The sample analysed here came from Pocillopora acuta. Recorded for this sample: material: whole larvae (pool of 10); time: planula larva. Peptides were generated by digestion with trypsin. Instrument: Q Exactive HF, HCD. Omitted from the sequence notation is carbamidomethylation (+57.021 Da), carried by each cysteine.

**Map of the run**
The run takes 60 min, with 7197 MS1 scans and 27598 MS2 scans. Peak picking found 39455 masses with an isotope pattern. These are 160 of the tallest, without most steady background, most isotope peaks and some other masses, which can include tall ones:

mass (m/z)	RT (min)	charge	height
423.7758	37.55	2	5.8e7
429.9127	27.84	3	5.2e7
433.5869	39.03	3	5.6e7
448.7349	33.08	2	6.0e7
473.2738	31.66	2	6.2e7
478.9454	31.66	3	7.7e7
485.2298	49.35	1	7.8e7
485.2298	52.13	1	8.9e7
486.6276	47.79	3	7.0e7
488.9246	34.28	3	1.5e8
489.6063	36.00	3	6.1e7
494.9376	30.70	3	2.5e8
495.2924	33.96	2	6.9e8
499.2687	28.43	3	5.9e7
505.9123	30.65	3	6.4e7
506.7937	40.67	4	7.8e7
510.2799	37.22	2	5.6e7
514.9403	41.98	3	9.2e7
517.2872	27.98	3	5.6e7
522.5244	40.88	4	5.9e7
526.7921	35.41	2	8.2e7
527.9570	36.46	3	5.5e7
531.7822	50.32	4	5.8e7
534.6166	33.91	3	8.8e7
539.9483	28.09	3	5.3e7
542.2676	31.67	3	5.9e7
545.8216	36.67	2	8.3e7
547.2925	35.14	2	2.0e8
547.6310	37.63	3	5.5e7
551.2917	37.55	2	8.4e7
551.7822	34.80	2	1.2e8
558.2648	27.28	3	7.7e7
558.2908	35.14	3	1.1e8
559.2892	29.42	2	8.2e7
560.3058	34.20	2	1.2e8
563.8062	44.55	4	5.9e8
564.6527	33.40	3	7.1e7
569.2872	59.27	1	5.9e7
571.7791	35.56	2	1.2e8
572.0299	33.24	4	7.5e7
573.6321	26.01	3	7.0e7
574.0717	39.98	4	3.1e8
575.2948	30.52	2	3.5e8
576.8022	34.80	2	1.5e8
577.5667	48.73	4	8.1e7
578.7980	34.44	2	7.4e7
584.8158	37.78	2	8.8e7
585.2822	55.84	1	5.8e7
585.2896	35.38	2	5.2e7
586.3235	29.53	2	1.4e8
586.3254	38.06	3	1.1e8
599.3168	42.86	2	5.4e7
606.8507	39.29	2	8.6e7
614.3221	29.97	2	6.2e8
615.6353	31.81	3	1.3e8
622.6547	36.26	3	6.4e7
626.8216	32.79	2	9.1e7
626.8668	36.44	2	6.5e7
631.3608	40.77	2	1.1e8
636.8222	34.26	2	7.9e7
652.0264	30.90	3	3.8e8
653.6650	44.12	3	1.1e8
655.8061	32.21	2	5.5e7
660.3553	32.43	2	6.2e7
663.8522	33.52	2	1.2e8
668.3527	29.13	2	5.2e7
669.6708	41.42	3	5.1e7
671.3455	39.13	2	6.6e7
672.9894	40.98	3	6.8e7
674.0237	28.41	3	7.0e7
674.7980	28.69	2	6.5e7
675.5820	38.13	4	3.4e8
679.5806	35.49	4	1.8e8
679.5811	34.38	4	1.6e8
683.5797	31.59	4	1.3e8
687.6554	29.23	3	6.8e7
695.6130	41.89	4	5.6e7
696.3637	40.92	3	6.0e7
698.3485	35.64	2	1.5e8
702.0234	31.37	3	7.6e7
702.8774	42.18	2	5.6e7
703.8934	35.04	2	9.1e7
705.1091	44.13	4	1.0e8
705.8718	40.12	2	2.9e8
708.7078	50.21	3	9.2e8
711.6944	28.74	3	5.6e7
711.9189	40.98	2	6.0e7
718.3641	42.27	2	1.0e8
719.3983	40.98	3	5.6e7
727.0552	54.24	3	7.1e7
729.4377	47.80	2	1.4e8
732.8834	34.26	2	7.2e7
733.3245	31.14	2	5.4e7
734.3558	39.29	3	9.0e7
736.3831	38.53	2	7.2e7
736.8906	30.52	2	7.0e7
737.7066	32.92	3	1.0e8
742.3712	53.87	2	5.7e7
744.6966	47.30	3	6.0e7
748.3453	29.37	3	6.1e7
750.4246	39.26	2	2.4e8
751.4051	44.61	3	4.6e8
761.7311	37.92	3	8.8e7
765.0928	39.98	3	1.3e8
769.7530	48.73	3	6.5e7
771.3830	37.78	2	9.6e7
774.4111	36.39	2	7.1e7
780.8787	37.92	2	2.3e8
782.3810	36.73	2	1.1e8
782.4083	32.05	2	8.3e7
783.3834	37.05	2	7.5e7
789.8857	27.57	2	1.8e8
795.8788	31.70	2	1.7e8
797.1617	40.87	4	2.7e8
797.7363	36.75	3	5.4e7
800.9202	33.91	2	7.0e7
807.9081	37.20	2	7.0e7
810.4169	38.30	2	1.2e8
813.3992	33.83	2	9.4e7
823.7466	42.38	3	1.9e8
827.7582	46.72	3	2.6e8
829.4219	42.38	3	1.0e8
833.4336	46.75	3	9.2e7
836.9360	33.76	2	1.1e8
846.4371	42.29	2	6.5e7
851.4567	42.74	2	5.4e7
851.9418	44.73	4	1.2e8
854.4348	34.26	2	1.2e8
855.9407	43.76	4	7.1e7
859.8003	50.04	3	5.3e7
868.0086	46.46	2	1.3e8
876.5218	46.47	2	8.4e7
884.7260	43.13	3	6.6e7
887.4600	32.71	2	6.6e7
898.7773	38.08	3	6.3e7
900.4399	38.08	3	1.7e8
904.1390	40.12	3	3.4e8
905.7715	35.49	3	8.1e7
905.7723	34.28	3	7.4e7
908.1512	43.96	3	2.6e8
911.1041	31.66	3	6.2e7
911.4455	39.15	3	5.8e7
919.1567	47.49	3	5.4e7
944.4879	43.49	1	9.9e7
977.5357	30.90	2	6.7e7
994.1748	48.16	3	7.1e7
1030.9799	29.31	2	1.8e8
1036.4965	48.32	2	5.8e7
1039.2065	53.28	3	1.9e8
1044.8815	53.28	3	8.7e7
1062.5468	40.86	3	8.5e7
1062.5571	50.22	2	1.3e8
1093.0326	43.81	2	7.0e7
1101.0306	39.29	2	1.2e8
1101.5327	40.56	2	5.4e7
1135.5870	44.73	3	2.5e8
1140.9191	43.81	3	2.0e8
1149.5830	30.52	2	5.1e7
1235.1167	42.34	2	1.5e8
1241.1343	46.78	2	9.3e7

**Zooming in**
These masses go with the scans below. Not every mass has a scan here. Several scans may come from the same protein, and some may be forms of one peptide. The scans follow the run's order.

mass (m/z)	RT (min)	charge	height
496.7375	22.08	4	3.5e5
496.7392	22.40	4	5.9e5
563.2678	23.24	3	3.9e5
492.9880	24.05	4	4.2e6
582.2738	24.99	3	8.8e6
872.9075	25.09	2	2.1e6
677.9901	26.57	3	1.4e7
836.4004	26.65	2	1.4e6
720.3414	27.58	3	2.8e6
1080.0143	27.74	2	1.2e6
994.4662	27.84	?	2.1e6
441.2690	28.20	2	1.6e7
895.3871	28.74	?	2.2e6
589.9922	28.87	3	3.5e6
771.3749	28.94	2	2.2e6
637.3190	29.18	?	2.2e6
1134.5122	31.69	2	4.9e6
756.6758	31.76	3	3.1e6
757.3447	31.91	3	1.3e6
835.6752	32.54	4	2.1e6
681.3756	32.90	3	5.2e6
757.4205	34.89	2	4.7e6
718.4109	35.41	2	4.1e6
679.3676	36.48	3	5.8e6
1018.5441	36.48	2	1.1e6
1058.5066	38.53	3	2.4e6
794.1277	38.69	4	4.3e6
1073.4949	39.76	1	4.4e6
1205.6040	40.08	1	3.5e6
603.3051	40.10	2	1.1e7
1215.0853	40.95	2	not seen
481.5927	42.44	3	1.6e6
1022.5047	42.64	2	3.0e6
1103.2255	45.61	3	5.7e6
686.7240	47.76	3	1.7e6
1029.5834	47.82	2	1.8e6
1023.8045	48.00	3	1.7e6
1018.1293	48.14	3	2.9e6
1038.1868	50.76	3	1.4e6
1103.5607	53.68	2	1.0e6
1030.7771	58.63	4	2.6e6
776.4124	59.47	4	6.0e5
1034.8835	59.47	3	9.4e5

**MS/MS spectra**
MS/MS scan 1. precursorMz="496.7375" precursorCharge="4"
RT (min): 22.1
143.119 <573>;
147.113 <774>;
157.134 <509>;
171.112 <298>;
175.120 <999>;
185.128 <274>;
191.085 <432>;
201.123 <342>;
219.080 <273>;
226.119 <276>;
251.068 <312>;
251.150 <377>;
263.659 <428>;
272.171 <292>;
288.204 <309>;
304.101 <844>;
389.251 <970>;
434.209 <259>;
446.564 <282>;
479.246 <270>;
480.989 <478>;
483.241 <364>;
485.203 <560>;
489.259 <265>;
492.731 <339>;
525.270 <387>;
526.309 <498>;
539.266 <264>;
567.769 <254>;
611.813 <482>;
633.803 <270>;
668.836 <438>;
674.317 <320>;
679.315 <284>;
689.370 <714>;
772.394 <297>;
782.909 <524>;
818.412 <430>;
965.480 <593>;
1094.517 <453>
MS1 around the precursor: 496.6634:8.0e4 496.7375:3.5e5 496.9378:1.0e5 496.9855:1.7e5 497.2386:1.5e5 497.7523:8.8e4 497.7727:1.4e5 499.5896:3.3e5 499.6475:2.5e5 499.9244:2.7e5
First choice: M[Oxidation]ATNDVNKEFEYHTIR [99%]
Matched peaks: 175.120: y1, 191.085: a2, 219.080: b2, 263.659: y4(2+), 288.204: y2, 389.251: y3, 479.246: y11(3+), 483.241: y7(2+), 526.309: y4, 611.813: y9(2+), 668.836: y10(2+), 689.370: y5, 818.412: y6, 965.480: y7, 1094.517: y8

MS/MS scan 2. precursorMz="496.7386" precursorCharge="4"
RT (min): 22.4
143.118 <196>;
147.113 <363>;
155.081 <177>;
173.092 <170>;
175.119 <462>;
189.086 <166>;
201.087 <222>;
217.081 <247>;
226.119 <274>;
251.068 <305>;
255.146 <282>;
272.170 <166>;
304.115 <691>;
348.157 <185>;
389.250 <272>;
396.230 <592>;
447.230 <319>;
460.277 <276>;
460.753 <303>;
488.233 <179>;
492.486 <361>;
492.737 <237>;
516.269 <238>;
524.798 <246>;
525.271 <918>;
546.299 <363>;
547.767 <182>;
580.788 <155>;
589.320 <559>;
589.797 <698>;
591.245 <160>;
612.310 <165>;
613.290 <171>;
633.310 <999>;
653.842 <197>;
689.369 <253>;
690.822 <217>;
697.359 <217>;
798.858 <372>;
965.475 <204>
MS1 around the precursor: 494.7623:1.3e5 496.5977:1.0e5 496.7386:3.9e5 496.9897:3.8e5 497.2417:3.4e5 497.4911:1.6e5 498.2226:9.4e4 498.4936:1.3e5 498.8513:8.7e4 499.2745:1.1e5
The same precursor as scan 1 and at about the same time. The peaks in common include that scan's y1, y3, y5 and y7.
First choice: M[Oxidation]ATNDVNKEFEYHTIR [90%]
Matched peaks: 155.081: b2-64, 175.119: y1, 255.146: y4-17(2+), 389.250: y3, 492.486: precursor-17(4+), 492.737: precursor-17(4+) M+1, 547.767: y8(2+), 689.369: y5, 965.475: y7

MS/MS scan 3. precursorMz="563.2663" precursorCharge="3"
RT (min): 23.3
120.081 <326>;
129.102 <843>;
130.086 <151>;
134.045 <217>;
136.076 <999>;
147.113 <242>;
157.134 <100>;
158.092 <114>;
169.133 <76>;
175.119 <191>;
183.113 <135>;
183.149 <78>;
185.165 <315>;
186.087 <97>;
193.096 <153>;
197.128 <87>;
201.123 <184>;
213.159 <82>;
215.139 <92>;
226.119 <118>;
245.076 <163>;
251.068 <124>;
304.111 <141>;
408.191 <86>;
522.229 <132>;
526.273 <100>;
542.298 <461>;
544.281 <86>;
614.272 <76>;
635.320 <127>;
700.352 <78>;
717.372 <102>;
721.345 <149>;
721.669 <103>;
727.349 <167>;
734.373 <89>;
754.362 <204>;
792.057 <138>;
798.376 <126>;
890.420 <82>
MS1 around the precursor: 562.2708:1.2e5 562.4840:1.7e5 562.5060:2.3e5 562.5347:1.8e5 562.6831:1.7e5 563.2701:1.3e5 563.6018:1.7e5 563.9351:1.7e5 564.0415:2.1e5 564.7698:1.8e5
First choice: FQHSNIYYINGM[Oxidation]GK [99%]
Matched peaks: 120.081: immonium F, 129.102: y1-18, 130.086: y1-17, 136.076: immonium Y, 147.113: y1, 408.191: y4, 522.229: y5, 614.272: b5, 635.320: y6, 727.349: b6, 798.376: y7, 890.420: b7

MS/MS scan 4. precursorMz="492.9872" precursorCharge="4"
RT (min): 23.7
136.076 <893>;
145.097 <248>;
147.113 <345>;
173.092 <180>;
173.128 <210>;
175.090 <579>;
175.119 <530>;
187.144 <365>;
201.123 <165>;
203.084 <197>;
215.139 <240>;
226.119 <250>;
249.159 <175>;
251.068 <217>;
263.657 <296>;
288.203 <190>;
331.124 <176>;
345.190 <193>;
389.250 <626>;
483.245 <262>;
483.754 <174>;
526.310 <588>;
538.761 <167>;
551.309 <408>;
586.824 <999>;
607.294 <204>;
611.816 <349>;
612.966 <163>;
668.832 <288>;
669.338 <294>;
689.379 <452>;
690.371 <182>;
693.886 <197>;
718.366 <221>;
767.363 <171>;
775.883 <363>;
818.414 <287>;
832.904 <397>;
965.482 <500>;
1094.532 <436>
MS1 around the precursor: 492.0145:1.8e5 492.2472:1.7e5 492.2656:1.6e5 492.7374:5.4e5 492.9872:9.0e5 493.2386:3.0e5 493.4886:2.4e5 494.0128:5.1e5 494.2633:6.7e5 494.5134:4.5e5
First choice: MATNDVNKEFEYHTIR isolated at M+1 [98%]
Matched peaks: 136.076: immonium Y, 145.097: internal AT-28, 173.092: internal AT, 175.090: a2, 175.119: y1, 187.144: internal TI-28, 203.084: b2, 215.139: internal TI, 263.657: y4(2+), 288.203: y2, 331.124: internal TND, 345.190: y5(2+), 389.250: y3, 483.245: y7(2+), 526.310: y4, 538.761: y8-18(2+), 611.816: y9(2+), 612.966: y15(3+), 668.832: y10(2+), 669.338: y10(2+) M+1, 689.379: y5, 718.366: y11(2+), 767.363: y12-17(2+), 775.883: y12(2+), 818.414: y6, 832.904: y13(2+), 965.482: y7, 1094.532: y8

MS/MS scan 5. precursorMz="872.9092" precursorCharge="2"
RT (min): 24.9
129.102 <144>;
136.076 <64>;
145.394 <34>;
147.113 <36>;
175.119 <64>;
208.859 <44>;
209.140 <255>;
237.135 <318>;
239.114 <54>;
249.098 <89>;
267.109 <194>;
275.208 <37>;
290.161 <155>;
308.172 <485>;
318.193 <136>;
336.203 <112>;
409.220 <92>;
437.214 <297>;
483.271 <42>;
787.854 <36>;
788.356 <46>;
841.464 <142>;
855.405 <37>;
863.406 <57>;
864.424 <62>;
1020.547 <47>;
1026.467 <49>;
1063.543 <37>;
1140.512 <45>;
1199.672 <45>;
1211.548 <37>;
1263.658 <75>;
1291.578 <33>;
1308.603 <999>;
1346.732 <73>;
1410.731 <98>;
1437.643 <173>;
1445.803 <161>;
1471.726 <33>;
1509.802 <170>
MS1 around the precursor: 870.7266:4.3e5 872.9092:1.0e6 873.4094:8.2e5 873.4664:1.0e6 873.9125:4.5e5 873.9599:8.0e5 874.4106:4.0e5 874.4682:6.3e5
First choice: GLHEPANYYQAYYR [98%]
Matched peaks: 136.076: immonium Y, 175.119: y1, 239.114: internal HE-28, 249.098: internal HE-18, 267.109: internal HE, 290.161: b3-18, 308.172: b3, 409.220: a4, 437.214: b4, 787.854: y12(2+), 788.356: y12(2+) M+1, 863.406: y6, 1026.467: y7, 1140.512: y8, 1211.548: y9, 1291.578: y10-17, 1308.603: y10, 1437.643: y11
Apparently also in the isolation window: HVVFGSVVEGM[Oxidation]DVVKK, 2+, precursor 873.47. Ions: 147.113: y1, 237.135: b2, 275.208: y2, 336.203: b3, 483.271: b4, 1263.658: y12, 1410.731: y13, 1471.726: b14, 1509.802: y14

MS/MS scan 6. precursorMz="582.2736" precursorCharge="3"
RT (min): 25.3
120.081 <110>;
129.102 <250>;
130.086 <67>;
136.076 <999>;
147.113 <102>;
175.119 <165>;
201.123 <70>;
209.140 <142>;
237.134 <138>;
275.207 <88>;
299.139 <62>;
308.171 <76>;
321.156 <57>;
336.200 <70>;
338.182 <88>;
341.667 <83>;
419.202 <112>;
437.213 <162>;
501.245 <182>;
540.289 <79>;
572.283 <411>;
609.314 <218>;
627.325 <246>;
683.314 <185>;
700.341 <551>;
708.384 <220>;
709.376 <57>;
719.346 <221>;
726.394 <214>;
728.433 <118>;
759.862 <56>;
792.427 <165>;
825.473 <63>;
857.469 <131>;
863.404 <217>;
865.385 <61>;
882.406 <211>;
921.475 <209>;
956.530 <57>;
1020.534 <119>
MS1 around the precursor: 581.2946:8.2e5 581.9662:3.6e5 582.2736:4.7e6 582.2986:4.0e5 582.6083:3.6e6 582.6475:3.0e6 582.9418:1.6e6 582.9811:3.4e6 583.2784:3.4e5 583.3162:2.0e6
Same neutral mass as scan 5, at another charge and at about the same time. Recurring here: that scan's b3, b4, y1 and y6.
First choice: GLHEPANYYQAYYR [99%]
Matched peaks: 136.076: immonium Y, 175.119: y1, 308.171: b3, 321.156: y2-17, 338.182: y2, 419.202: b4-18, 437.213: b4, 501.245: y3, 572.283: y4, 683.314: y5-17, 700.341: y5, 719.346: b7, 863.404: y6, 865.385: b8-17, 882.406: b8
Apparently also in the isolation window: HVVFGSVVEGM[Oxidation]DVVKK, 3+, precursor 582.65. Ions: 147.113: y1, 237.134: b2, 275.207: y2, 336.200: b3, 540.289: b5, 627.325: b6, 726.394: b7, 792.427: y7, 921.475: y8, 1020.534: y9

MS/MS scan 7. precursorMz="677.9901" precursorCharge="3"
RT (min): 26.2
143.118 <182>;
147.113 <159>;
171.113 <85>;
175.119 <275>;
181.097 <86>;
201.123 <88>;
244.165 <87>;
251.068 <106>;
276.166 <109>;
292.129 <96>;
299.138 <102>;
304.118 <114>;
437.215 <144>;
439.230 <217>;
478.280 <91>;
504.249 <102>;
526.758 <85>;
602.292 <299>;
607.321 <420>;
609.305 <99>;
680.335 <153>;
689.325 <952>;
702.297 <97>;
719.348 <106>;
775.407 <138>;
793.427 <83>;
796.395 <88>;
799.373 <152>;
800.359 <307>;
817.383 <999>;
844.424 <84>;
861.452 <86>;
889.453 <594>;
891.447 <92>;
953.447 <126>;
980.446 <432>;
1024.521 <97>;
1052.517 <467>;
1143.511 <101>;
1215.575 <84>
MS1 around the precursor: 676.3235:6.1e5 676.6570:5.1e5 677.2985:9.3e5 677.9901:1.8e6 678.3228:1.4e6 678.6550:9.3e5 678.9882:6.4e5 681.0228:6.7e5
First choice: no reliable match

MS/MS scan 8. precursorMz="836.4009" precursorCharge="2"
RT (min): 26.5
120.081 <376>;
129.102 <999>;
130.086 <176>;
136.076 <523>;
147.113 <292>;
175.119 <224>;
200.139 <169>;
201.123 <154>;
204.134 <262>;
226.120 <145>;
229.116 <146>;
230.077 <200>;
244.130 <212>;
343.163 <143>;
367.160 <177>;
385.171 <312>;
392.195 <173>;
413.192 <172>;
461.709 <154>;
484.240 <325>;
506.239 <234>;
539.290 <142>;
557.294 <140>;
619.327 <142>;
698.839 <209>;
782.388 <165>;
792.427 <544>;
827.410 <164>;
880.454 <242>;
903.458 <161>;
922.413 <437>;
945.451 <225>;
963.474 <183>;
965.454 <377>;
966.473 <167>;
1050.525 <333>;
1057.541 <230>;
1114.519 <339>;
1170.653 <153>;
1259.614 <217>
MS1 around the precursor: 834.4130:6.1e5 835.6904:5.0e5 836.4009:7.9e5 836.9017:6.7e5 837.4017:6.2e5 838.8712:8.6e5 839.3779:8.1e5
Against scan 3, the neutral mass is about 15.99 Da lighter. The peaks in common include scan 3's y1. Shifted by that mass: scan 3's y4 to 392.195, y5 to 506.239, y6 to 619.327, y7 to 782.388.
First choice: FQHSNIYYINGMGK [99%]
Matched peaks: 120.081: immonium F, 129.102: y1-18, 130.086: y1-17, 136.076: immonium Y, 147.113: y1, 204.134: y2, 392.195: y4, 413.192: b3, 506.239: y5, 619.327: y6, 698.839: y12(2+), 782.388: y7, 945.451: y8, 1259.614: y11

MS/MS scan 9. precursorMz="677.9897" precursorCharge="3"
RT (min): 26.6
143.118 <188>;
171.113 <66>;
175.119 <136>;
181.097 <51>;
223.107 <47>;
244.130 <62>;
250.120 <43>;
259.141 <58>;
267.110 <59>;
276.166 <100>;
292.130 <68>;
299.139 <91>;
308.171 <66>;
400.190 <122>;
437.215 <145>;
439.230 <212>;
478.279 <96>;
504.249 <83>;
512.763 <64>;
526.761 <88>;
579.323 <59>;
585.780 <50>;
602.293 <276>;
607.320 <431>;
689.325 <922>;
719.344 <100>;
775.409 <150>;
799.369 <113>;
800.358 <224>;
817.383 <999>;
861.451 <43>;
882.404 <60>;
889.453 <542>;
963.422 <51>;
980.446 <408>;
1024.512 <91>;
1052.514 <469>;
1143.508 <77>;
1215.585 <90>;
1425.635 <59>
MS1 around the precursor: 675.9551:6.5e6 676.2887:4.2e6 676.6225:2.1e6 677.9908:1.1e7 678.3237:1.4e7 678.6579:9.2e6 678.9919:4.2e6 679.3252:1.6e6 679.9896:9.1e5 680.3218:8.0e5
First choice: no reliable match

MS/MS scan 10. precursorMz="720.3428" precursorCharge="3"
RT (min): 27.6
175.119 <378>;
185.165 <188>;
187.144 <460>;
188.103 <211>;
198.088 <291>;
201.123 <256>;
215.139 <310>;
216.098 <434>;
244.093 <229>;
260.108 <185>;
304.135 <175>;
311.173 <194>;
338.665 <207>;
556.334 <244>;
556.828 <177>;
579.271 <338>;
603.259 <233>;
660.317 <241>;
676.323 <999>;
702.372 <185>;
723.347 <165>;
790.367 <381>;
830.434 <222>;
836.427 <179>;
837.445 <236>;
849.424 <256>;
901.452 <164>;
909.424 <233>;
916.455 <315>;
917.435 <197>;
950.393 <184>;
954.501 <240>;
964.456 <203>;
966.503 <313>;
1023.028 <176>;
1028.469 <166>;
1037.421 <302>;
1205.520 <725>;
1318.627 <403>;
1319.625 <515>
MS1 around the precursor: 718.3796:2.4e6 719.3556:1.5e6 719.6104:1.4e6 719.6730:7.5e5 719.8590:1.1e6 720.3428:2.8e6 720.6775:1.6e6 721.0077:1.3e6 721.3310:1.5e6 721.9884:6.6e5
First choice: TLQAQLNNAPASCNPPCFR [90%]
Matched peaks: 175.119: y1, 187.144: a2, 215.139: b2, 338.665: y5(2+), 579.271: y4, 603.259: y10(2+), 676.323: y5, 790.367: y6, 950.393: y7, 954.501: b9, 1037.421: y8, 1205.520: y10

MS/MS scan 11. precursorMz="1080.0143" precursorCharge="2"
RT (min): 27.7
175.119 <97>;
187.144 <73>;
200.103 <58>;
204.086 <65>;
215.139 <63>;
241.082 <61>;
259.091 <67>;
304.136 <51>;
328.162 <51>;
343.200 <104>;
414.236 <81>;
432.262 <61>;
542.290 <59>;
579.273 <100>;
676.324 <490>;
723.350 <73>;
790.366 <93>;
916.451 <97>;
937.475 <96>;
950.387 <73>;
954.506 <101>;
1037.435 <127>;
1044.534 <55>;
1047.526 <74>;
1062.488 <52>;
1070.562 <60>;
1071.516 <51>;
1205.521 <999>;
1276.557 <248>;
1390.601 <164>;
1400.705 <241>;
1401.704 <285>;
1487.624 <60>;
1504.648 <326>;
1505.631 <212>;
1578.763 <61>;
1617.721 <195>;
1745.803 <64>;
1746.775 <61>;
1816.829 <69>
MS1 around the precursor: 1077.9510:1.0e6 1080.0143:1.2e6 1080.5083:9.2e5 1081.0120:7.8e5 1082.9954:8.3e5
The same neutral mass as scan 10, in a different charge state and at about the same time. Shared peaks include scan 10's b9, y1, y4, y5, y6, y7, y8 and y10.
First choice: TLQAQLNNAPASCNPPCFR [99%]
Matched peaks: 175.119: y1, 187.144: a2, 200.103: internal QA, 215.139: b2, 328.162: internal QAQ, 343.200: b3, 414.236: b4, 542.290: b5, 579.273: y4, 676.324: y5, 790.366: y6, 937.475: b9-17, 950.387: y7, 954.506: b9, 1037.435: y8, 1205.521: y10, 1276.557: y11, 1390.601: y12, 1487.624: y13-17, 1504.648: y13, 1617.721: y14, 1745.803: y15, 1816.829: y16

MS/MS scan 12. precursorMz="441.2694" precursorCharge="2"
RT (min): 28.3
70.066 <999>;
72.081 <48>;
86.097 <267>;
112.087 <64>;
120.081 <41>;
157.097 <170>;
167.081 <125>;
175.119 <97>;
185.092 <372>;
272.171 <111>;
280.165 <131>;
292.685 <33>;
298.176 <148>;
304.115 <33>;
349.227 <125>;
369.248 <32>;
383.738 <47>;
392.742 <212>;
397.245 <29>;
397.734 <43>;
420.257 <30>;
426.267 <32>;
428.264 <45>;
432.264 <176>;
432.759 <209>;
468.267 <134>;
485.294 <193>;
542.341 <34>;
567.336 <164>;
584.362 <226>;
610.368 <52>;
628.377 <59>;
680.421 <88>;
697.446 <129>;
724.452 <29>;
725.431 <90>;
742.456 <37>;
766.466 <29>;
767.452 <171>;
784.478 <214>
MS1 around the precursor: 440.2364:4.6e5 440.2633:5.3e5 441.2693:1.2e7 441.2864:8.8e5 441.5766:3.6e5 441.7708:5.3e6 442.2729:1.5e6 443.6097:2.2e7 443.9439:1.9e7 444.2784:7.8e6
First choice: PERVKPR [55%]
Matched peaks: 70.066: immonium P, 72.081: immonium V, 112.087: immonium R-17, 175.119: y1, 272.171: y2, 383.738: y6-18(2+), 392.742: y6(2+), 432.264: precursor-18(2+), 432.759: precursor-17(2+), 610.368: b5, 766.466: y6-18, 767.452: y6-17, 784.478: y6

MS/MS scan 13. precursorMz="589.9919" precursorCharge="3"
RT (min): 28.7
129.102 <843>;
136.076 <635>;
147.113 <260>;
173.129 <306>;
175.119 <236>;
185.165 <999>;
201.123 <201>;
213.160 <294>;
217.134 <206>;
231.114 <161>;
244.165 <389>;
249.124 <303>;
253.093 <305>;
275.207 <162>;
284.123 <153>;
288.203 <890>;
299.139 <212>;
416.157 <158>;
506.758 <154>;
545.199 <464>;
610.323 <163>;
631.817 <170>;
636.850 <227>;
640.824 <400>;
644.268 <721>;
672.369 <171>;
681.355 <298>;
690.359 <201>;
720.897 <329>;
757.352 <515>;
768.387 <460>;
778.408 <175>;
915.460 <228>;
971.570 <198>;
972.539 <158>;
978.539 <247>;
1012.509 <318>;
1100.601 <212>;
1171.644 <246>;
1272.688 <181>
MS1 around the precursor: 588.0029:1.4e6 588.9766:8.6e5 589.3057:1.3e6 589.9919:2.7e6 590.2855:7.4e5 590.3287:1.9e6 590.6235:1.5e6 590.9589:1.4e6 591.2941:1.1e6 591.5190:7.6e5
First choice: VIDPATAENVNLKDIR [99%]
Matched peaks: 175.119: y1, 185.165: a2, 213.160: b2, 284.123: internal DPA, 288.203: y2, 636.850: y11(2+), 672.369: y12(2+), 720.897: y13(2+), 778.408: y14(2+), 971.570: y8, 1100.601: y9, 1171.644: y10, 1272.688: y11

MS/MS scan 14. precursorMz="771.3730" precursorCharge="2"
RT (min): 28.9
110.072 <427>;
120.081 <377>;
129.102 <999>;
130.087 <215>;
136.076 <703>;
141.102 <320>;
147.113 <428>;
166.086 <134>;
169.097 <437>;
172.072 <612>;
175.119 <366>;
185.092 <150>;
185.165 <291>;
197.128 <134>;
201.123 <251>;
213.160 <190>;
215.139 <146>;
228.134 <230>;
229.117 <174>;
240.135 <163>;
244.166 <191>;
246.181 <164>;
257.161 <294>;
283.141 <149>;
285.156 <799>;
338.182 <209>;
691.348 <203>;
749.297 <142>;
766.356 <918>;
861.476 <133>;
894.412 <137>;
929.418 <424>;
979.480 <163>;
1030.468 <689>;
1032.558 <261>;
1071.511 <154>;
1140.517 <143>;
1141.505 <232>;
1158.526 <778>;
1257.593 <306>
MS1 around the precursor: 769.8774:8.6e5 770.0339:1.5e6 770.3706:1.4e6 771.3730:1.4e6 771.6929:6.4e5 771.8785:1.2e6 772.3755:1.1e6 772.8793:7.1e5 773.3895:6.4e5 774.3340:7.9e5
First choice: GNIVQTYPAMEYR [99%]
Matched peaks: 136.076: immonium Y, 141.102: internal PA-28, 169.097: internal PA, 172.072: b2, 175.119: y1, 185.165: internal IV-28, 213.160: internal IV, 228.134: internal NI, 257.161: a3, 285.156: b3, 338.182: y2, 766.356: y6, 929.418: y7, 1030.468: y8, 1140.517: y9-18, 1141.505: y9-17, 1158.526: y9, 1257.593: y10

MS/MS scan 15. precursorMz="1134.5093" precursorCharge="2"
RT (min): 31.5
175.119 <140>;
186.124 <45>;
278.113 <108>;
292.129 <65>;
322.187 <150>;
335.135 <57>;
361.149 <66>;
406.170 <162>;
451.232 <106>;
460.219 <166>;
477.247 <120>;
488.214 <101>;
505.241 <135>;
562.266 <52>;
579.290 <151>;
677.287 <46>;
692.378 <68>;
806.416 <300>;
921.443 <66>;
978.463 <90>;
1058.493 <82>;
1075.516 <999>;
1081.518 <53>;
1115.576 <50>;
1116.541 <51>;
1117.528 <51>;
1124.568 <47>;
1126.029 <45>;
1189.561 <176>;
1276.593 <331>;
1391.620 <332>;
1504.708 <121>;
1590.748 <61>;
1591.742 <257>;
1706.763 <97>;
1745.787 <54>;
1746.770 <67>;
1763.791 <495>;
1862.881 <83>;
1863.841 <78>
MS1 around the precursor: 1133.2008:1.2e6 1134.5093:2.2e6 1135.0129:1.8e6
First choice: AGYNVGDSLDSNPGDNIQEFR [99%]
Matched peaks: 175.119: y1, 278.113: internal YN, 292.129: b3, 322.187: y2, 335.135: internal GYN, 406.170: b4, 451.232: y3, 477.247: a5, 488.214: b5-17, 505.241: b5, 562.266: b6, 579.290: y4, 677.287: b7, 692.378: y5, 806.416: y6, 921.443: y7, 978.463: y8, 1058.493: y9-17, 1075.516: y9, 1189.561: y10, 1276.593: y11, 1391.620: y12, 1504.708: y13, 1591.742: y14, 1706.763: y15, 1745.787: y16-18, 1746.770: y16-17, 1763.791: y16

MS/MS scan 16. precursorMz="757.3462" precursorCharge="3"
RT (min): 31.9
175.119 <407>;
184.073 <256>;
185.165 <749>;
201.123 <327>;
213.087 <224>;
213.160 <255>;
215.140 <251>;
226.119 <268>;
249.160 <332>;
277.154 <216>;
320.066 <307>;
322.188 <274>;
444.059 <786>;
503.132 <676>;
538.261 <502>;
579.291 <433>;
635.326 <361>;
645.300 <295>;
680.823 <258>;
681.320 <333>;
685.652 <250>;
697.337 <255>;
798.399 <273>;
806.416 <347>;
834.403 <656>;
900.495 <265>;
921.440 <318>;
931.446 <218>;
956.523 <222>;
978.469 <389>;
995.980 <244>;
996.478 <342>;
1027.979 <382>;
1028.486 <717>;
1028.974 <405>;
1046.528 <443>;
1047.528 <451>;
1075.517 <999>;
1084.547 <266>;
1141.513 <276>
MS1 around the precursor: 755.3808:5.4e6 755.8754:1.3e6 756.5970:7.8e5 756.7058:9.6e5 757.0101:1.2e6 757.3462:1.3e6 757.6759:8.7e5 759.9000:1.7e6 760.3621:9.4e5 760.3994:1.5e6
First choice: AGYNVGDSLDSNPGDNIQEFR isolated at M+2 [85%]
Matched peaks: 175.119: y1, 226.119: y3(2+), 322.188: y2, 538.261: y9(2+), 579.291: y4, 806.416: y6, 921.440: y7, 978.469: y8, 1075.517: y9

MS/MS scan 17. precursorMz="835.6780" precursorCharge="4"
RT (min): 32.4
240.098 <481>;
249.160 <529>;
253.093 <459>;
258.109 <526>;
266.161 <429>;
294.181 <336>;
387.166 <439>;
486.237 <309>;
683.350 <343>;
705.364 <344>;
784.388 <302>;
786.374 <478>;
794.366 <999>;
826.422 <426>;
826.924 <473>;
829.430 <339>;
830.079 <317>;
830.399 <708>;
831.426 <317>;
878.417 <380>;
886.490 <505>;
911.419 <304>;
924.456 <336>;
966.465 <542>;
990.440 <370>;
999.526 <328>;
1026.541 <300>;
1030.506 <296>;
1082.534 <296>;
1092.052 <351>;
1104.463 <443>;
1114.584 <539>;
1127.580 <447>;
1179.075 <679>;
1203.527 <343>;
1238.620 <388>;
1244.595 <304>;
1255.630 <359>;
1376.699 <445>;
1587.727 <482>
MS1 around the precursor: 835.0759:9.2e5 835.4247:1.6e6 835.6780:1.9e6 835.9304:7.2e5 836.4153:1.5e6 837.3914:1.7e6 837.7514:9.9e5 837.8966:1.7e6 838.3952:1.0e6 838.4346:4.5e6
First choice: EQFVLVHKPPEVIYAPSTVVNHNGMSMEGK isolated at M+2 [60%]
Matched peaks: 240.098: b2-18, 258.109: b2, 387.166: b3-18, 486.237: b4-18, 786.374: y22(3+), 794.366: y15(2+), 911.419: y17(2+), 1104.463: y10, 1179.075: y22(2+), 1203.527: y11, 1587.727: y15

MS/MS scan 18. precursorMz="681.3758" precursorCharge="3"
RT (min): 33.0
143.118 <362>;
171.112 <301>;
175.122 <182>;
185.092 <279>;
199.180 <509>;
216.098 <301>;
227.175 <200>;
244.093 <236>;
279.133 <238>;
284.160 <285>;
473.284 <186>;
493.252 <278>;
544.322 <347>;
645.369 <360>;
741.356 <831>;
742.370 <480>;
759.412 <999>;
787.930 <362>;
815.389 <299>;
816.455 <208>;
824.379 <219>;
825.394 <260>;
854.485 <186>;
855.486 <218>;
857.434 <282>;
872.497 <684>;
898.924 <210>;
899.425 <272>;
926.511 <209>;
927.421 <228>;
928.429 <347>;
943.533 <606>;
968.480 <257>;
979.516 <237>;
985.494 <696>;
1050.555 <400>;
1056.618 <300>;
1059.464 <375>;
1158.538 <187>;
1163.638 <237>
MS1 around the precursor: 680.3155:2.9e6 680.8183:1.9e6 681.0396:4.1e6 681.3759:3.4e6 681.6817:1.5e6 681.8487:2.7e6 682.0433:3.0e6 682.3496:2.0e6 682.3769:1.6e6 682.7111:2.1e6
First choice: AVDNKTDLQIALNTAQLGR isolated at M+1 [99%]
Matched peaks: 143.118: a2, 171.112: b2, 175.122: y1, 216.098: internal NT, 473.284: y4, 493.252: b9(2+), 544.322: y5, 645.369: y6, 759.412: y7, 854.485: y8-18, 855.486: y8-18 M+1, 857.434: b8, 872.497: y8, 926.511: y9-17, 943.533: y9, 985.494: b9, 1056.618: y10

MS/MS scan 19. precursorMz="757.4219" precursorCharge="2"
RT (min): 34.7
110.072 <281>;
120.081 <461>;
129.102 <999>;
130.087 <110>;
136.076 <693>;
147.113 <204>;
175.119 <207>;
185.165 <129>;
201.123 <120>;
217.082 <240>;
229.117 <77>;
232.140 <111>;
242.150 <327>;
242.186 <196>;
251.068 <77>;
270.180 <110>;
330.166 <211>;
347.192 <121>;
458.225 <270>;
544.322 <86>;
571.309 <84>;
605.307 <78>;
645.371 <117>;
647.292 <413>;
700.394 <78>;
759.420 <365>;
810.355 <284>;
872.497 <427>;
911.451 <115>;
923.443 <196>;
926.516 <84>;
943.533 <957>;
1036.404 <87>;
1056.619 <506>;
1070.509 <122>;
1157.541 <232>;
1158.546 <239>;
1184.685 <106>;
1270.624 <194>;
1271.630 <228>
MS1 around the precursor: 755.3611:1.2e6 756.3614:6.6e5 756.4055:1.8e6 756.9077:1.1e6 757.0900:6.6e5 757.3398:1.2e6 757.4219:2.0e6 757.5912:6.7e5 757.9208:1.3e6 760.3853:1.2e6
First choice: TDLQIALNTAQLGR [99%]
Matched peaks: 175.119: y1, 217.082: b2, 232.140: y2, 330.166: b3, 458.225: b4, 544.322: y5, 571.309: b5, 645.371: y6, 872.497: y8, 943.533: y9, 1056.619: y10, 1184.685: y11

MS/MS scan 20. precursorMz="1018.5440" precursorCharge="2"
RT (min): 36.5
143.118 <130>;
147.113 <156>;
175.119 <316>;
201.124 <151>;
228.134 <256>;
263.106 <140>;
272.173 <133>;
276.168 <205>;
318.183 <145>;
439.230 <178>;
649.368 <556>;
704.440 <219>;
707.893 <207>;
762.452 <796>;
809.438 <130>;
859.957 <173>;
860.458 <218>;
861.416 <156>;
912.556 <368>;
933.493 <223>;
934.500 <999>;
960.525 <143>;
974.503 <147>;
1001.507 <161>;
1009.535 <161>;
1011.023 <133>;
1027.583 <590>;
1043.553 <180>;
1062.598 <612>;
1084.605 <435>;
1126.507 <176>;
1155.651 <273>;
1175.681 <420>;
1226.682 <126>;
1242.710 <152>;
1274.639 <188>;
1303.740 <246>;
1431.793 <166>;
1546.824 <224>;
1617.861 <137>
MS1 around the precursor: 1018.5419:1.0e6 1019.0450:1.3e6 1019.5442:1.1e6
First choice: GLFTADQQLKGDLPIYTR [99%]
Matched peaks: 143.118: a2, 175.119: y1, 276.168: y2, 318.183: b3, 439.230: y3, 649.368: y5, 707.893: y12-17(2+), 762.452: y6, 809.438: y14(2+), 859.957: y15(2+), 860.458: y7-17, 861.416: b8, 933.493: y16(2+), 934.500: y8, 974.503: b9, 1009.535: precursor-18(2+), 1062.598: y9, 1175.681: y10, 1274.639: b12, 1303.740: y11, 1431.793: y12, 1546.824: y13, 1617.861: y14

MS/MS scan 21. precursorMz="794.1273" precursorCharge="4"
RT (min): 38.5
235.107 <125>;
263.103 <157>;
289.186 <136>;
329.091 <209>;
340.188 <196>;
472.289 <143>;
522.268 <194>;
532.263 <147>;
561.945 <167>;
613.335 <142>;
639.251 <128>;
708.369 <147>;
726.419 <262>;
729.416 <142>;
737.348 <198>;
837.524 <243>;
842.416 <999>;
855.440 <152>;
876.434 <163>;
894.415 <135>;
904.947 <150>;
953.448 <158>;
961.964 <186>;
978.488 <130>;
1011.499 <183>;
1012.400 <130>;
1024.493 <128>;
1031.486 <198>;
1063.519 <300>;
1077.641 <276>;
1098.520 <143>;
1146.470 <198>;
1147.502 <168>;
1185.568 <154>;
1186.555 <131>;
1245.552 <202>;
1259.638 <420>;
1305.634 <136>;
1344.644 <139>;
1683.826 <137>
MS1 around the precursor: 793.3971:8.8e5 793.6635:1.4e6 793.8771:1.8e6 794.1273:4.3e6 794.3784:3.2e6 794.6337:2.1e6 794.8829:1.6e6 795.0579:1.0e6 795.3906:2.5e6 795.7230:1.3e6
First choice: EGCQSLKPAACSSLPLEVVDHVDEFDAAK isolated at M+1 [90%]
Matched peaks: 289.186: y3, 329.091: b3-18, 340.188: internal PLE, 561.945: y15(3+), 737.348: y13(2+), 842.416: y15(2+), 894.415: y8, 953.448: b9-18, 1024.493: b10-18, 1031.486: y9, 1185.568: y22(2+), 1344.644: y12, 1683.826: y15

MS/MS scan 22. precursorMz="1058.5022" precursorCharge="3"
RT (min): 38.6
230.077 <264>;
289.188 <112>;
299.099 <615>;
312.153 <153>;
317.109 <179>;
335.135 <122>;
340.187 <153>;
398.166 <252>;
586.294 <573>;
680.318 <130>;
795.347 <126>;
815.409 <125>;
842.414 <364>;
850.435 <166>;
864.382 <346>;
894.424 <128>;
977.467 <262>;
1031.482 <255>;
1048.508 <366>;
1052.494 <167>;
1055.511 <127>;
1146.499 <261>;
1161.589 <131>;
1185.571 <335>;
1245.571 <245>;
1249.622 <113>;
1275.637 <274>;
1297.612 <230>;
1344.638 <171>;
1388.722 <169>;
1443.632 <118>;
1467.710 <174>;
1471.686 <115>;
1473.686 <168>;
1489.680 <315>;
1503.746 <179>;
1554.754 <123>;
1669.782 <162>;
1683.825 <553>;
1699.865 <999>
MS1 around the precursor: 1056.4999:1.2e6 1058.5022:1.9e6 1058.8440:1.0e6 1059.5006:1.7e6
First choice: EGCQSLKPAACSSLPLEVVDHVDEFDAAK isolated at M+1 [90%]
Matched peaks: 289.188: y3, 340.187: internal PLE, 680.318: y6, 795.347: y7, 842.414: y15(2+), 894.424: y8, 977.467: y18-17(2+), 1031.482: y9, 1052.494: precursor-17(3+), 1146.499: y10, 1185.571: y22(2+), 1245.571: y11, 1249.622: y23(2+), 1344.638: y12, 1471.686: b14-18, 1473.686: y13, 1489.680: b14, 1683.825: y15

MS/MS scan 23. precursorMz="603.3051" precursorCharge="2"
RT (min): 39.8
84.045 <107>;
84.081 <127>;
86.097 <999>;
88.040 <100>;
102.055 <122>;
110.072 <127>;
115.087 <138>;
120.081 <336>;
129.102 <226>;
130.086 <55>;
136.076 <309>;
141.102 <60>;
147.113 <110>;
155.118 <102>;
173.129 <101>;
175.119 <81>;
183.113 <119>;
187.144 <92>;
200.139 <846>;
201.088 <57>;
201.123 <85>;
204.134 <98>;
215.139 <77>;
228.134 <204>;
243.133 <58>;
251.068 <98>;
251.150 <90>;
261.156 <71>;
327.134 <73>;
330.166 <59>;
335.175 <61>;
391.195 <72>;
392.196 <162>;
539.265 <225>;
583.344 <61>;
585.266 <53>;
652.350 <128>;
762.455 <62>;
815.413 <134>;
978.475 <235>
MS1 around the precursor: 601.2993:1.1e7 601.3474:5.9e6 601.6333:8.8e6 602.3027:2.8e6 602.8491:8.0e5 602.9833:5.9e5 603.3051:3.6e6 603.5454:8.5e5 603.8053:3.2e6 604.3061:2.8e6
First choice: NIYYIFGMGK [99%]
Matched peaks: 84.081: immonium K-17, 86.097: immonium L/I, 120.081: immonium F, 129.102: y1-18, 130.086: y1-17, 136.076: immonium Y, 147.113: y1, 200.139: a2, 204.134: y2, 228.134: b2, 327.134: internal YY, 335.175: y3, 391.195: b3, 392.196: y4, 539.265: y5, 652.350: y6, 815.413: y7, 978.475: y8

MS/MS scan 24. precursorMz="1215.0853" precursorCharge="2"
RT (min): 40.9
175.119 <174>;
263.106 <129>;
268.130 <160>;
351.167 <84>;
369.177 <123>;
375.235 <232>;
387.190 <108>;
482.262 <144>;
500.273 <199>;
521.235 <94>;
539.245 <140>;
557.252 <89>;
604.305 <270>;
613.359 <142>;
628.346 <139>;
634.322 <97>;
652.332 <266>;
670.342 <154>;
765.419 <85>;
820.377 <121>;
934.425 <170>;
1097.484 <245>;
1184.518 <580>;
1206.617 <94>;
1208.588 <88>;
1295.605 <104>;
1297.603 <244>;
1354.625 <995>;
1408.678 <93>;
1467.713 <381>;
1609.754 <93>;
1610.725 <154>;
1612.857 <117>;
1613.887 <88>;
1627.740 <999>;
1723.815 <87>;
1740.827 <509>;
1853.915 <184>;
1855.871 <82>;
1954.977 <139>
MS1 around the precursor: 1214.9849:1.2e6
First choice: STPSTTLICLGLSYNTDNDSLR isolated at M+1 [98%]
Matched peaks: 175.119: y1, 268.130: b3-18, 375.235: y3, 387.190: internal TPST, 500.273: internal PSTTL, 557.252: b6-18, 604.305: y5, 613.359: internal PSTTLI, 670.342: b7-18, 820.377: y7, 934.425: y8, 1097.484: y9, 1184.518: y10, 1297.603: y11, 1354.625: y12, 1467.713: y13, 1610.725: y14-17, 1627.740: y14, 1740.827: y15, 1853.915: y16

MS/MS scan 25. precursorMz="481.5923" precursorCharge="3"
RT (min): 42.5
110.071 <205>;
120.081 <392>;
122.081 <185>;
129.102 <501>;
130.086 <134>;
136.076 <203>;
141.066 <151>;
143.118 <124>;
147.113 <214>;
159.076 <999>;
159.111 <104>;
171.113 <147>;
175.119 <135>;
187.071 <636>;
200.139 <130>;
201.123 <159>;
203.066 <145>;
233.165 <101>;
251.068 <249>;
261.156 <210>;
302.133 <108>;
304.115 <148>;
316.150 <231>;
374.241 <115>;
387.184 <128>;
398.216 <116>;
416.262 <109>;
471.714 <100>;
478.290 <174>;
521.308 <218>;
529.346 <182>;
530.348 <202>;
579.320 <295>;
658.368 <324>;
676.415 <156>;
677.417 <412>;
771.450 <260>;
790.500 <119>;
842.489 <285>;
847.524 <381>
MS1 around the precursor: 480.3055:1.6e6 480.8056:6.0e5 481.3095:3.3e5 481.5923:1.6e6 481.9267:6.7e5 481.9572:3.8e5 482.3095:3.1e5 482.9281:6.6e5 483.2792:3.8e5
First choice: DAVSDLALHFLNK [99%]
Matched peaks: 110.071: immonium H, 120.081: immonium F, 129.102: y1-18, 130.086: y1-17, 143.118: internal AV-28, 147.113: y1, 159.076: a2, 171.113: internal AV, 187.071: b2, 203.066: internal SD, 261.156: y2, 302.133: internal VSD, 316.150: internal SDL, 374.241: y3, 387.184: internal SDLA, 398.216: internal LHF, 478.290: y8(2+), 521.308: y4, 579.320: y10(2+), 658.368: y5, 771.450: y6, 842.489: y7

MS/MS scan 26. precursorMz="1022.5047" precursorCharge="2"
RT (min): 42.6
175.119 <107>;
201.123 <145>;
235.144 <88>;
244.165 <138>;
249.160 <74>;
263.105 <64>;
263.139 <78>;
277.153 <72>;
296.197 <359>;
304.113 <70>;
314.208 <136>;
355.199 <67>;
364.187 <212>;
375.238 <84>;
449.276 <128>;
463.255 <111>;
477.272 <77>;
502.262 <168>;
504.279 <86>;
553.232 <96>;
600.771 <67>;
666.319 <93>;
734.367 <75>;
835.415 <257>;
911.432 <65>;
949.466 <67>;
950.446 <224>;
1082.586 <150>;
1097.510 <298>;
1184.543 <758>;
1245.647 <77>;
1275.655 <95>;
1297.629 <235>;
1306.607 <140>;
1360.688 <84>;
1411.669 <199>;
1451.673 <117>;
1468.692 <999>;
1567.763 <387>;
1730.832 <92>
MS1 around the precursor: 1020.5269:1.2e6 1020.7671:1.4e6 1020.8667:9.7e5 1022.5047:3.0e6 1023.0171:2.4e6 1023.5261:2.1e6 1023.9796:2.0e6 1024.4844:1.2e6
First choice: ISLYVGNLSFDTTEESLR [90%]
Matched peaks: 175.119: y1, 201.123: b2, 235.144: internal YV-28, 249.160: internal LY-28, 263.139: internal YV, 277.153: internal LY, 296.197: b3-18, 314.208: b3, 364.187: internal SLY, 375.238: y3, 449.276: a4, 463.255: internal SLYV, 477.272: b4, 504.279: y4, 734.367: y6, 835.415: y7, 950.446: y8, 1097.510: y9, 1184.543: y10, 1297.629: y11, 1411.669: y12, 1451.673: y13-17, 1468.692: y13, 1567.763: y14, 1730.832: y15

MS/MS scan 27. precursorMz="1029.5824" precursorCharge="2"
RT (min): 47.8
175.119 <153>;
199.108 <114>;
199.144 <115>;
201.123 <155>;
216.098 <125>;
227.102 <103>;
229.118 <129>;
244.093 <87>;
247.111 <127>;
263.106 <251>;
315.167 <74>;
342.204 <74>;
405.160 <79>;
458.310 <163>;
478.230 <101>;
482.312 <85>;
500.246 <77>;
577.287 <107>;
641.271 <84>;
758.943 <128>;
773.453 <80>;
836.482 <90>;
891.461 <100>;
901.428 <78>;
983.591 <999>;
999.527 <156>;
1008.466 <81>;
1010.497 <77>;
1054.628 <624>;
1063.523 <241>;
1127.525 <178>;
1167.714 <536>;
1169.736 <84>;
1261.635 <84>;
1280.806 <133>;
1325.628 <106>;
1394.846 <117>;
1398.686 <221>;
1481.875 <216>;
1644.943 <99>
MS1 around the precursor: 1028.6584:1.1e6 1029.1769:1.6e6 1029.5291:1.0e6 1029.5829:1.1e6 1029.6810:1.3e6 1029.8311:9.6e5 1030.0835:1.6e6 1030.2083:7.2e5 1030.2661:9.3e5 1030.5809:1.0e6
First choice: VVSQYSNLLAPITVDAVLR [99%]
Matched peaks: 175.119: y1, 199.144: b2, 201.123: internal TV, 216.098: internal SQ, 315.167: internal VSQ, 458.310: y4, 478.230: internal VSQY, 773.453: y7, 891.461: b8, 983.591: y9, 1054.628: y10, 1167.714: y11, 1280.806: y12, 1394.846: y13, 1481.875: y14, 1644.943: y15

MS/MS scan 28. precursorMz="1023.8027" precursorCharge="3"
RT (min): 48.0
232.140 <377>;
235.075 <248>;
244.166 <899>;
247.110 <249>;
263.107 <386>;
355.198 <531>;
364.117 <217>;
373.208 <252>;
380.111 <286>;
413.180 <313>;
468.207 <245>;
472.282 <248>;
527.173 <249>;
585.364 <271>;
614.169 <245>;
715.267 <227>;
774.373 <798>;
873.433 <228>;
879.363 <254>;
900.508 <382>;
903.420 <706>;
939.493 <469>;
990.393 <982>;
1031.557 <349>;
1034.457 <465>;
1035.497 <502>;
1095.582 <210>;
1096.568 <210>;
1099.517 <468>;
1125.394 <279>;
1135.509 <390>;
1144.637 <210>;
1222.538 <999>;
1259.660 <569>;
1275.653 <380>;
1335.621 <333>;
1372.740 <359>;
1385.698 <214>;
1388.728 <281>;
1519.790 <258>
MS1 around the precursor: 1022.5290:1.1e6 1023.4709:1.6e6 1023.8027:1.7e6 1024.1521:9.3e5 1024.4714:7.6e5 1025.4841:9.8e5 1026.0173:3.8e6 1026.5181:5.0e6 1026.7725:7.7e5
First choice: GFGYVEFNSIEDAQSAISTM[Oxidation]EGQELDGR isolated at M+3 [55%]
Matched peaks: 232.140: y2, 774.373: y7, 903.420: y8

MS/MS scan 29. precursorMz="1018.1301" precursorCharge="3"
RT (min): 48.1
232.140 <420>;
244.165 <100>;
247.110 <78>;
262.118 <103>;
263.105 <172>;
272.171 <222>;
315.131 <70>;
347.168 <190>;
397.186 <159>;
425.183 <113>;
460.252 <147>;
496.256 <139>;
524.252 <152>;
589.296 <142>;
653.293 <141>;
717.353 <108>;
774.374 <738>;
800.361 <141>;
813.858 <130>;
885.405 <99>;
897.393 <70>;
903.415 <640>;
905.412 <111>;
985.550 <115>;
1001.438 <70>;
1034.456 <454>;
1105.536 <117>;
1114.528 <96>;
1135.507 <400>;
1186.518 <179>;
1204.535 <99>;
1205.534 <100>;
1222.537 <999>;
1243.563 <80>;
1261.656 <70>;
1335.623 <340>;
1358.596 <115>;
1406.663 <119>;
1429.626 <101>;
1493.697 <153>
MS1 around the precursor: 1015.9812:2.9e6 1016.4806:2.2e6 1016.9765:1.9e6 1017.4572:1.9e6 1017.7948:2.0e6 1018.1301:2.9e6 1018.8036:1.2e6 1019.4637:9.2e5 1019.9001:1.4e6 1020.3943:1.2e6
First choice: GFGYVEFNSIEDAQSAISTMEGQELDGR isolated at M+2 [98%]
Matched peaks: 232.140: y2, 262.118: b3, 315.131: internal DAQ, 347.168: y3, 397.186: a4, 425.183: b4, 460.252: y4, 496.256: a5, 524.252: b5, 589.296: y5, 653.293: b6, 717.353: y6, 774.374: y7, 800.361: b7, 885.405: y8-18, 903.415: y8, 1001.438: b9, 1034.456: y9, 1114.528: b10, 1135.507: y10, 1204.535: y11-18, 1205.534: y11-18 M+1, 1222.537: y11, 1243.563: b11, 1335.623: y12, 1358.596: b12, 1406.663: y13, 1429.626: b13, 1493.697: y14

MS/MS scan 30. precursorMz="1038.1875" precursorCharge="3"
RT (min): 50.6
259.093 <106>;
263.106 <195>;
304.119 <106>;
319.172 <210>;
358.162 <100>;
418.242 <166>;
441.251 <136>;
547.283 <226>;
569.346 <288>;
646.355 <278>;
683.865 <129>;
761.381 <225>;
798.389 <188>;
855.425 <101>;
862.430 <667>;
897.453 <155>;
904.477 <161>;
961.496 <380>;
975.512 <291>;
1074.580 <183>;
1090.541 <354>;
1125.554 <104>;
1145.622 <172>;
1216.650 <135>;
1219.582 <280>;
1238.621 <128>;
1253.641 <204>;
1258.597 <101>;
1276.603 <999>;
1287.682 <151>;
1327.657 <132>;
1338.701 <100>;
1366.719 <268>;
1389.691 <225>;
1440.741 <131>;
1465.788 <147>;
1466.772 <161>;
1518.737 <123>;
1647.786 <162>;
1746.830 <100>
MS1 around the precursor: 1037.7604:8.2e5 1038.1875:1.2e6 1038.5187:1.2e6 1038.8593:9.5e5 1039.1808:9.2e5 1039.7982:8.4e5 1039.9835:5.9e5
First choice: KPPFVPGLECAGIVEELGEEVTDVEVGSR [99%]
Matched peaks: 259.093: internal EE, 319.172: y3, 358.162: internal VEE, 418.242: y4, 441.251: internal PPFV, 547.283: y5, 569.346: b5, 646.355: y6, 683.865: b13(2+), 761.381: y7, 862.430: y8, 961.496: y9, 1090.541: y10, 1219.582: y11, 1253.641: b12, 1258.597: y12-18, 1276.603: y12, 1366.719: b13, 1389.691: y13, 1465.788: b14, 1518.737: y14, 1647.786: y15, 1746.830: y16
Apparently also in the isolation window: ILTVEDHYIEGGIGETVAAAVAEETGITVR, 3+, precursor 1038.53. Ions: 904.477: y8, 975.512: y9, 1074.580: y10, 1145.622: y11, 1216.650: y12, 1327.657: b12, 1440.741: b13

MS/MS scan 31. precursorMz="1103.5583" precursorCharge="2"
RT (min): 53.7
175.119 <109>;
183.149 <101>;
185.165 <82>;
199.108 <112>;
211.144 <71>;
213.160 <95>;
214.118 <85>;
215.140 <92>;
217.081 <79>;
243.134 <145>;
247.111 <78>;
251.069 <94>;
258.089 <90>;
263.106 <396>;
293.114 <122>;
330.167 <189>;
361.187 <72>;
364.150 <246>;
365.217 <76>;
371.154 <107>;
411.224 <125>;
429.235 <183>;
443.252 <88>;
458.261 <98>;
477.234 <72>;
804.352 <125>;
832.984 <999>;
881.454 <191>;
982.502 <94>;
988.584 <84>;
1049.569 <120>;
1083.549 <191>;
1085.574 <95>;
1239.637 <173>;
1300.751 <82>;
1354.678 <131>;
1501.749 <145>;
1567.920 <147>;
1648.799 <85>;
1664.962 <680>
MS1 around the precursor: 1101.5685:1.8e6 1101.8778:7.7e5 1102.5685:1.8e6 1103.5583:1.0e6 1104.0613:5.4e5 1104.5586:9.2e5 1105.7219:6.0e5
First choice: ELITTFFDGVTTPYEGFLR [99%]
Matched peaks: 175.119: y1, 215.140: a2, 243.134: b2, 881.454: y7, 982.502: y8, 1083.549: y9, 1239.637: y11, 1354.678: y12, 1501.749: y13, 1648.799: y14

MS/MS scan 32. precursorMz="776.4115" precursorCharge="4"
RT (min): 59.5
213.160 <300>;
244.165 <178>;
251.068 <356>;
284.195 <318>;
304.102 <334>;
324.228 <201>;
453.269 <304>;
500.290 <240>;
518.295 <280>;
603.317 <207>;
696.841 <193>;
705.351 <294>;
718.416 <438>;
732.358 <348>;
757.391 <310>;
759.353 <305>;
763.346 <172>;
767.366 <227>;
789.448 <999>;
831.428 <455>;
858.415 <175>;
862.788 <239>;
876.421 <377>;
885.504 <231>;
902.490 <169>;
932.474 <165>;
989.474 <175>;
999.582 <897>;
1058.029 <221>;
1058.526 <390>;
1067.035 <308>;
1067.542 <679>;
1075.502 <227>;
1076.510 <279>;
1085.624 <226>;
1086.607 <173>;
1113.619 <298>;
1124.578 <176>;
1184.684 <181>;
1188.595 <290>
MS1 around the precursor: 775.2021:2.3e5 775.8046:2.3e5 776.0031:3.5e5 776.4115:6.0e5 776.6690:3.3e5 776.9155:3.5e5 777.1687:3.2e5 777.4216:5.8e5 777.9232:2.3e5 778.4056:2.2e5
First choice: AFAEALEVIPYTLSENAGLNPIATVTELR [90%]
Matched peaks: 500.290: y9(2+), 518.295: y4, 603.317: b6, 718.416: y6, 732.358: b7, 789.448: y7, 831.428: b8, 885.504: y8-17, 999.582: y9, 1113.619: y10

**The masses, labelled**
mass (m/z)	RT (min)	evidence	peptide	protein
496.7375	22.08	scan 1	M[Oxidation]ATNDVNKEFEYHTIR	Protein DD3-3 (A0A3M6V6G1)
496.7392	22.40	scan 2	M[Oxidation]ATNDVNKEFEYHTIR	Protein DD3-3 (A0A3M6V6G1)
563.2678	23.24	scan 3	FQHSNIYYINGM[Oxidation]GK	Protein DD3-3 (A0A3M6V6G1)
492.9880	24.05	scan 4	MATNDVNKEFEYHTIR isolated at M+1	Protein DD3-3 (A0A3M6V6G1)
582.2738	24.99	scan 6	GLHEPANYYQAYYR	Protein DD3-3 (A0A3M6V6G1)
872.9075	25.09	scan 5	GLHEPANYYQAYYR	Protein DD3-3 (A0A3M6V6G1)
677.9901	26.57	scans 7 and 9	not assigned	-
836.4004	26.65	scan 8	FQHSNIYYINGMGK	Protein DD3-3 (A0A3M6V6G1)
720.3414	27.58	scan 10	TLQAQLNNAPASCNPPCFR	Protein DD3-3 (A0A3M6V6G1)
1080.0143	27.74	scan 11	TLQAQLNNAPASCNPPCFR	Protein DD3-3 (A0A3M6V6G1)
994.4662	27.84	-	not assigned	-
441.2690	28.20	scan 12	PERVKPR (uncertain)	-
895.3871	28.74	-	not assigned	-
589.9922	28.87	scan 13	VIDPATAENVNLKDIR	T-complex protein 1 subunit delta (A0A3M6TEX1)
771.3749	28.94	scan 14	GNIVQTYPAMEYR	Protein DD3-3 (A0A3M6V6G1)
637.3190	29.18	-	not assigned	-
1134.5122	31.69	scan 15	AGYNVGDSLDSNPGDNIQEFR	Protein DD3-3 (A0A3M6V6G1)
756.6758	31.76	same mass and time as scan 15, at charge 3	AGYNVGDSLDSNPGDNIQEFR	Protein DD3-3 (A0A3M6V6G1)
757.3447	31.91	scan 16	AGYNVGDSLDSNPGDNIQEFR isolated at M+2	Protein DD3-3 (A0A3M6V6G1)
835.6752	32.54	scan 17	EQFVLVHKPPEVIYAPSTVVNHNGMSMEGK isolated at M+2 (uncertain)	Protein DD3-3 (A0A3M6V6G1), if the peptide is right
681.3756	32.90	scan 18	AVDNKTDLQIALNTAQLGR isolated at M+1	Protein DD3-3 (A0A3M6V6G1)
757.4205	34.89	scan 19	TDLQIALNTAQLGR	Protein DD3-3 (A0A3M6V6G1)
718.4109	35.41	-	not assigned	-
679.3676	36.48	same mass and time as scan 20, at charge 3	GLFTADQQLKGDLPIYTR	a variant or close relative of Protein DD3-3 (A0A3M6V6G1)
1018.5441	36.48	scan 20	GLFTADQQLKGDLPIYTR	a variant or close relative of Protein DD3-3 (A0A3M6V6G1)
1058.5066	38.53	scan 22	EGCQSLKPAACSSLPLEVVDHVDEFDAAK isolated at M+1	Protein DD3-3 (A0A3M6V6G1)
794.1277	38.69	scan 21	EGCQSLKPAACSSLPLEVVDHVDEFDAAK isolated at M+1	Protein DD3-3 (A0A3M6V6G1)
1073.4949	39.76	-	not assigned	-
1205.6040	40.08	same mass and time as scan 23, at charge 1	NIYYIFGMGK	Protein DD3-3 (A0A3M6V6G1)
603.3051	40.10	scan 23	NIYYIFGMGK	Protein DD3-3 (A0A3M6V6G1)
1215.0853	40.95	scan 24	STPSTTLICLGLSYNTDNDSLR isolated at M+1	Serine/arginine-rich splicing factor 2 (A0AAU9VS44)
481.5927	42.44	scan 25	DAVSDLALHFLNK	T-complex protein 1 subunit delta (A0A3M6TEX1)
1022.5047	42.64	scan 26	ISLYVGNLSFDTTEESLR	Serine/arginine-rich splicing factor 2 (A0AAU9VS44)
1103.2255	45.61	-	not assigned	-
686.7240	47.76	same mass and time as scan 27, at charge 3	VVSQYSNLLAPITVDAVLR	T-complex protein 1 subunit delta (A0A3M6TEX1)
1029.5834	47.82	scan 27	VVSQYSNLLAPITVDAVLR	T-complex protein 1 subunit delta (A0A3M6TEX1)
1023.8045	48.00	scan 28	GFGYVEFNSIEDAQSAISTM[Oxidation]EGQELDGR isolated at M+3 (uncertain)	Serine/arginine-rich splicing factor 2 (A0AAU9VS44), if the peptide is right
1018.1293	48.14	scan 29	GFGYVEFNSIEDAQSAISTMEGQELDGR isolated at M+2	Serine/arginine-rich splicing factor 2 (A0AAU9VS44)
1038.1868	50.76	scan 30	KPPFVPGLECAGIVEELGEEVTDVEVGSR	Enoyl reductase (ER) domain-containing protein (A0A3M6UCJ0)
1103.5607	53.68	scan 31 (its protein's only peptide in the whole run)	ELITTFFDGVTTPYEGFLR	Long-chain-fatty-acid--CoA ligase (A0A3M6TGB8) (rests on one peptide)
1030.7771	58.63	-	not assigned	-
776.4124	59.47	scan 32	AFAEALEVIPYTLSENAGLNPIATVTELR	T-complex protein 1 subunit delta (A0A3M6TEX1)
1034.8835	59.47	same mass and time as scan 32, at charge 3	AFAEALEVIPYTLSENAGLNPIATVTELR	T-complex protein 1 subunit delta (A0A3M6TEX1)

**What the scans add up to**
- Scans 1, 2, 3, 4, 5, 6, 8, 10, 11, 14, 15, 16, 18, 19, 20, 21, 22 and 23: 11 peptides of Protein DD3-3 (pdam_00003549, A0A3M6V6G1, Pocillopora damicornis) or of its close relatives. Scan 17 may belong here too.
- Scans 13, 25, 27 and 32: 4 peptides of T-complex protein 1 subunit delta (pdam_00013440, A0A3M6TEX1, Pocillopora damicornis). These scans cover residues 168-202, 302-314 and 447-475 of its 558 residues.
- Scans 24, 26 and 29: 3 peptides of Serine/arginine-rich splicing factor 2 (PMEA_00016962, A0AAU9VS44, Pocillopora meandrina). These scans cover residues 562-579, 663-684 and 706-733 of its 803 residues. Scan 28 may belong here too.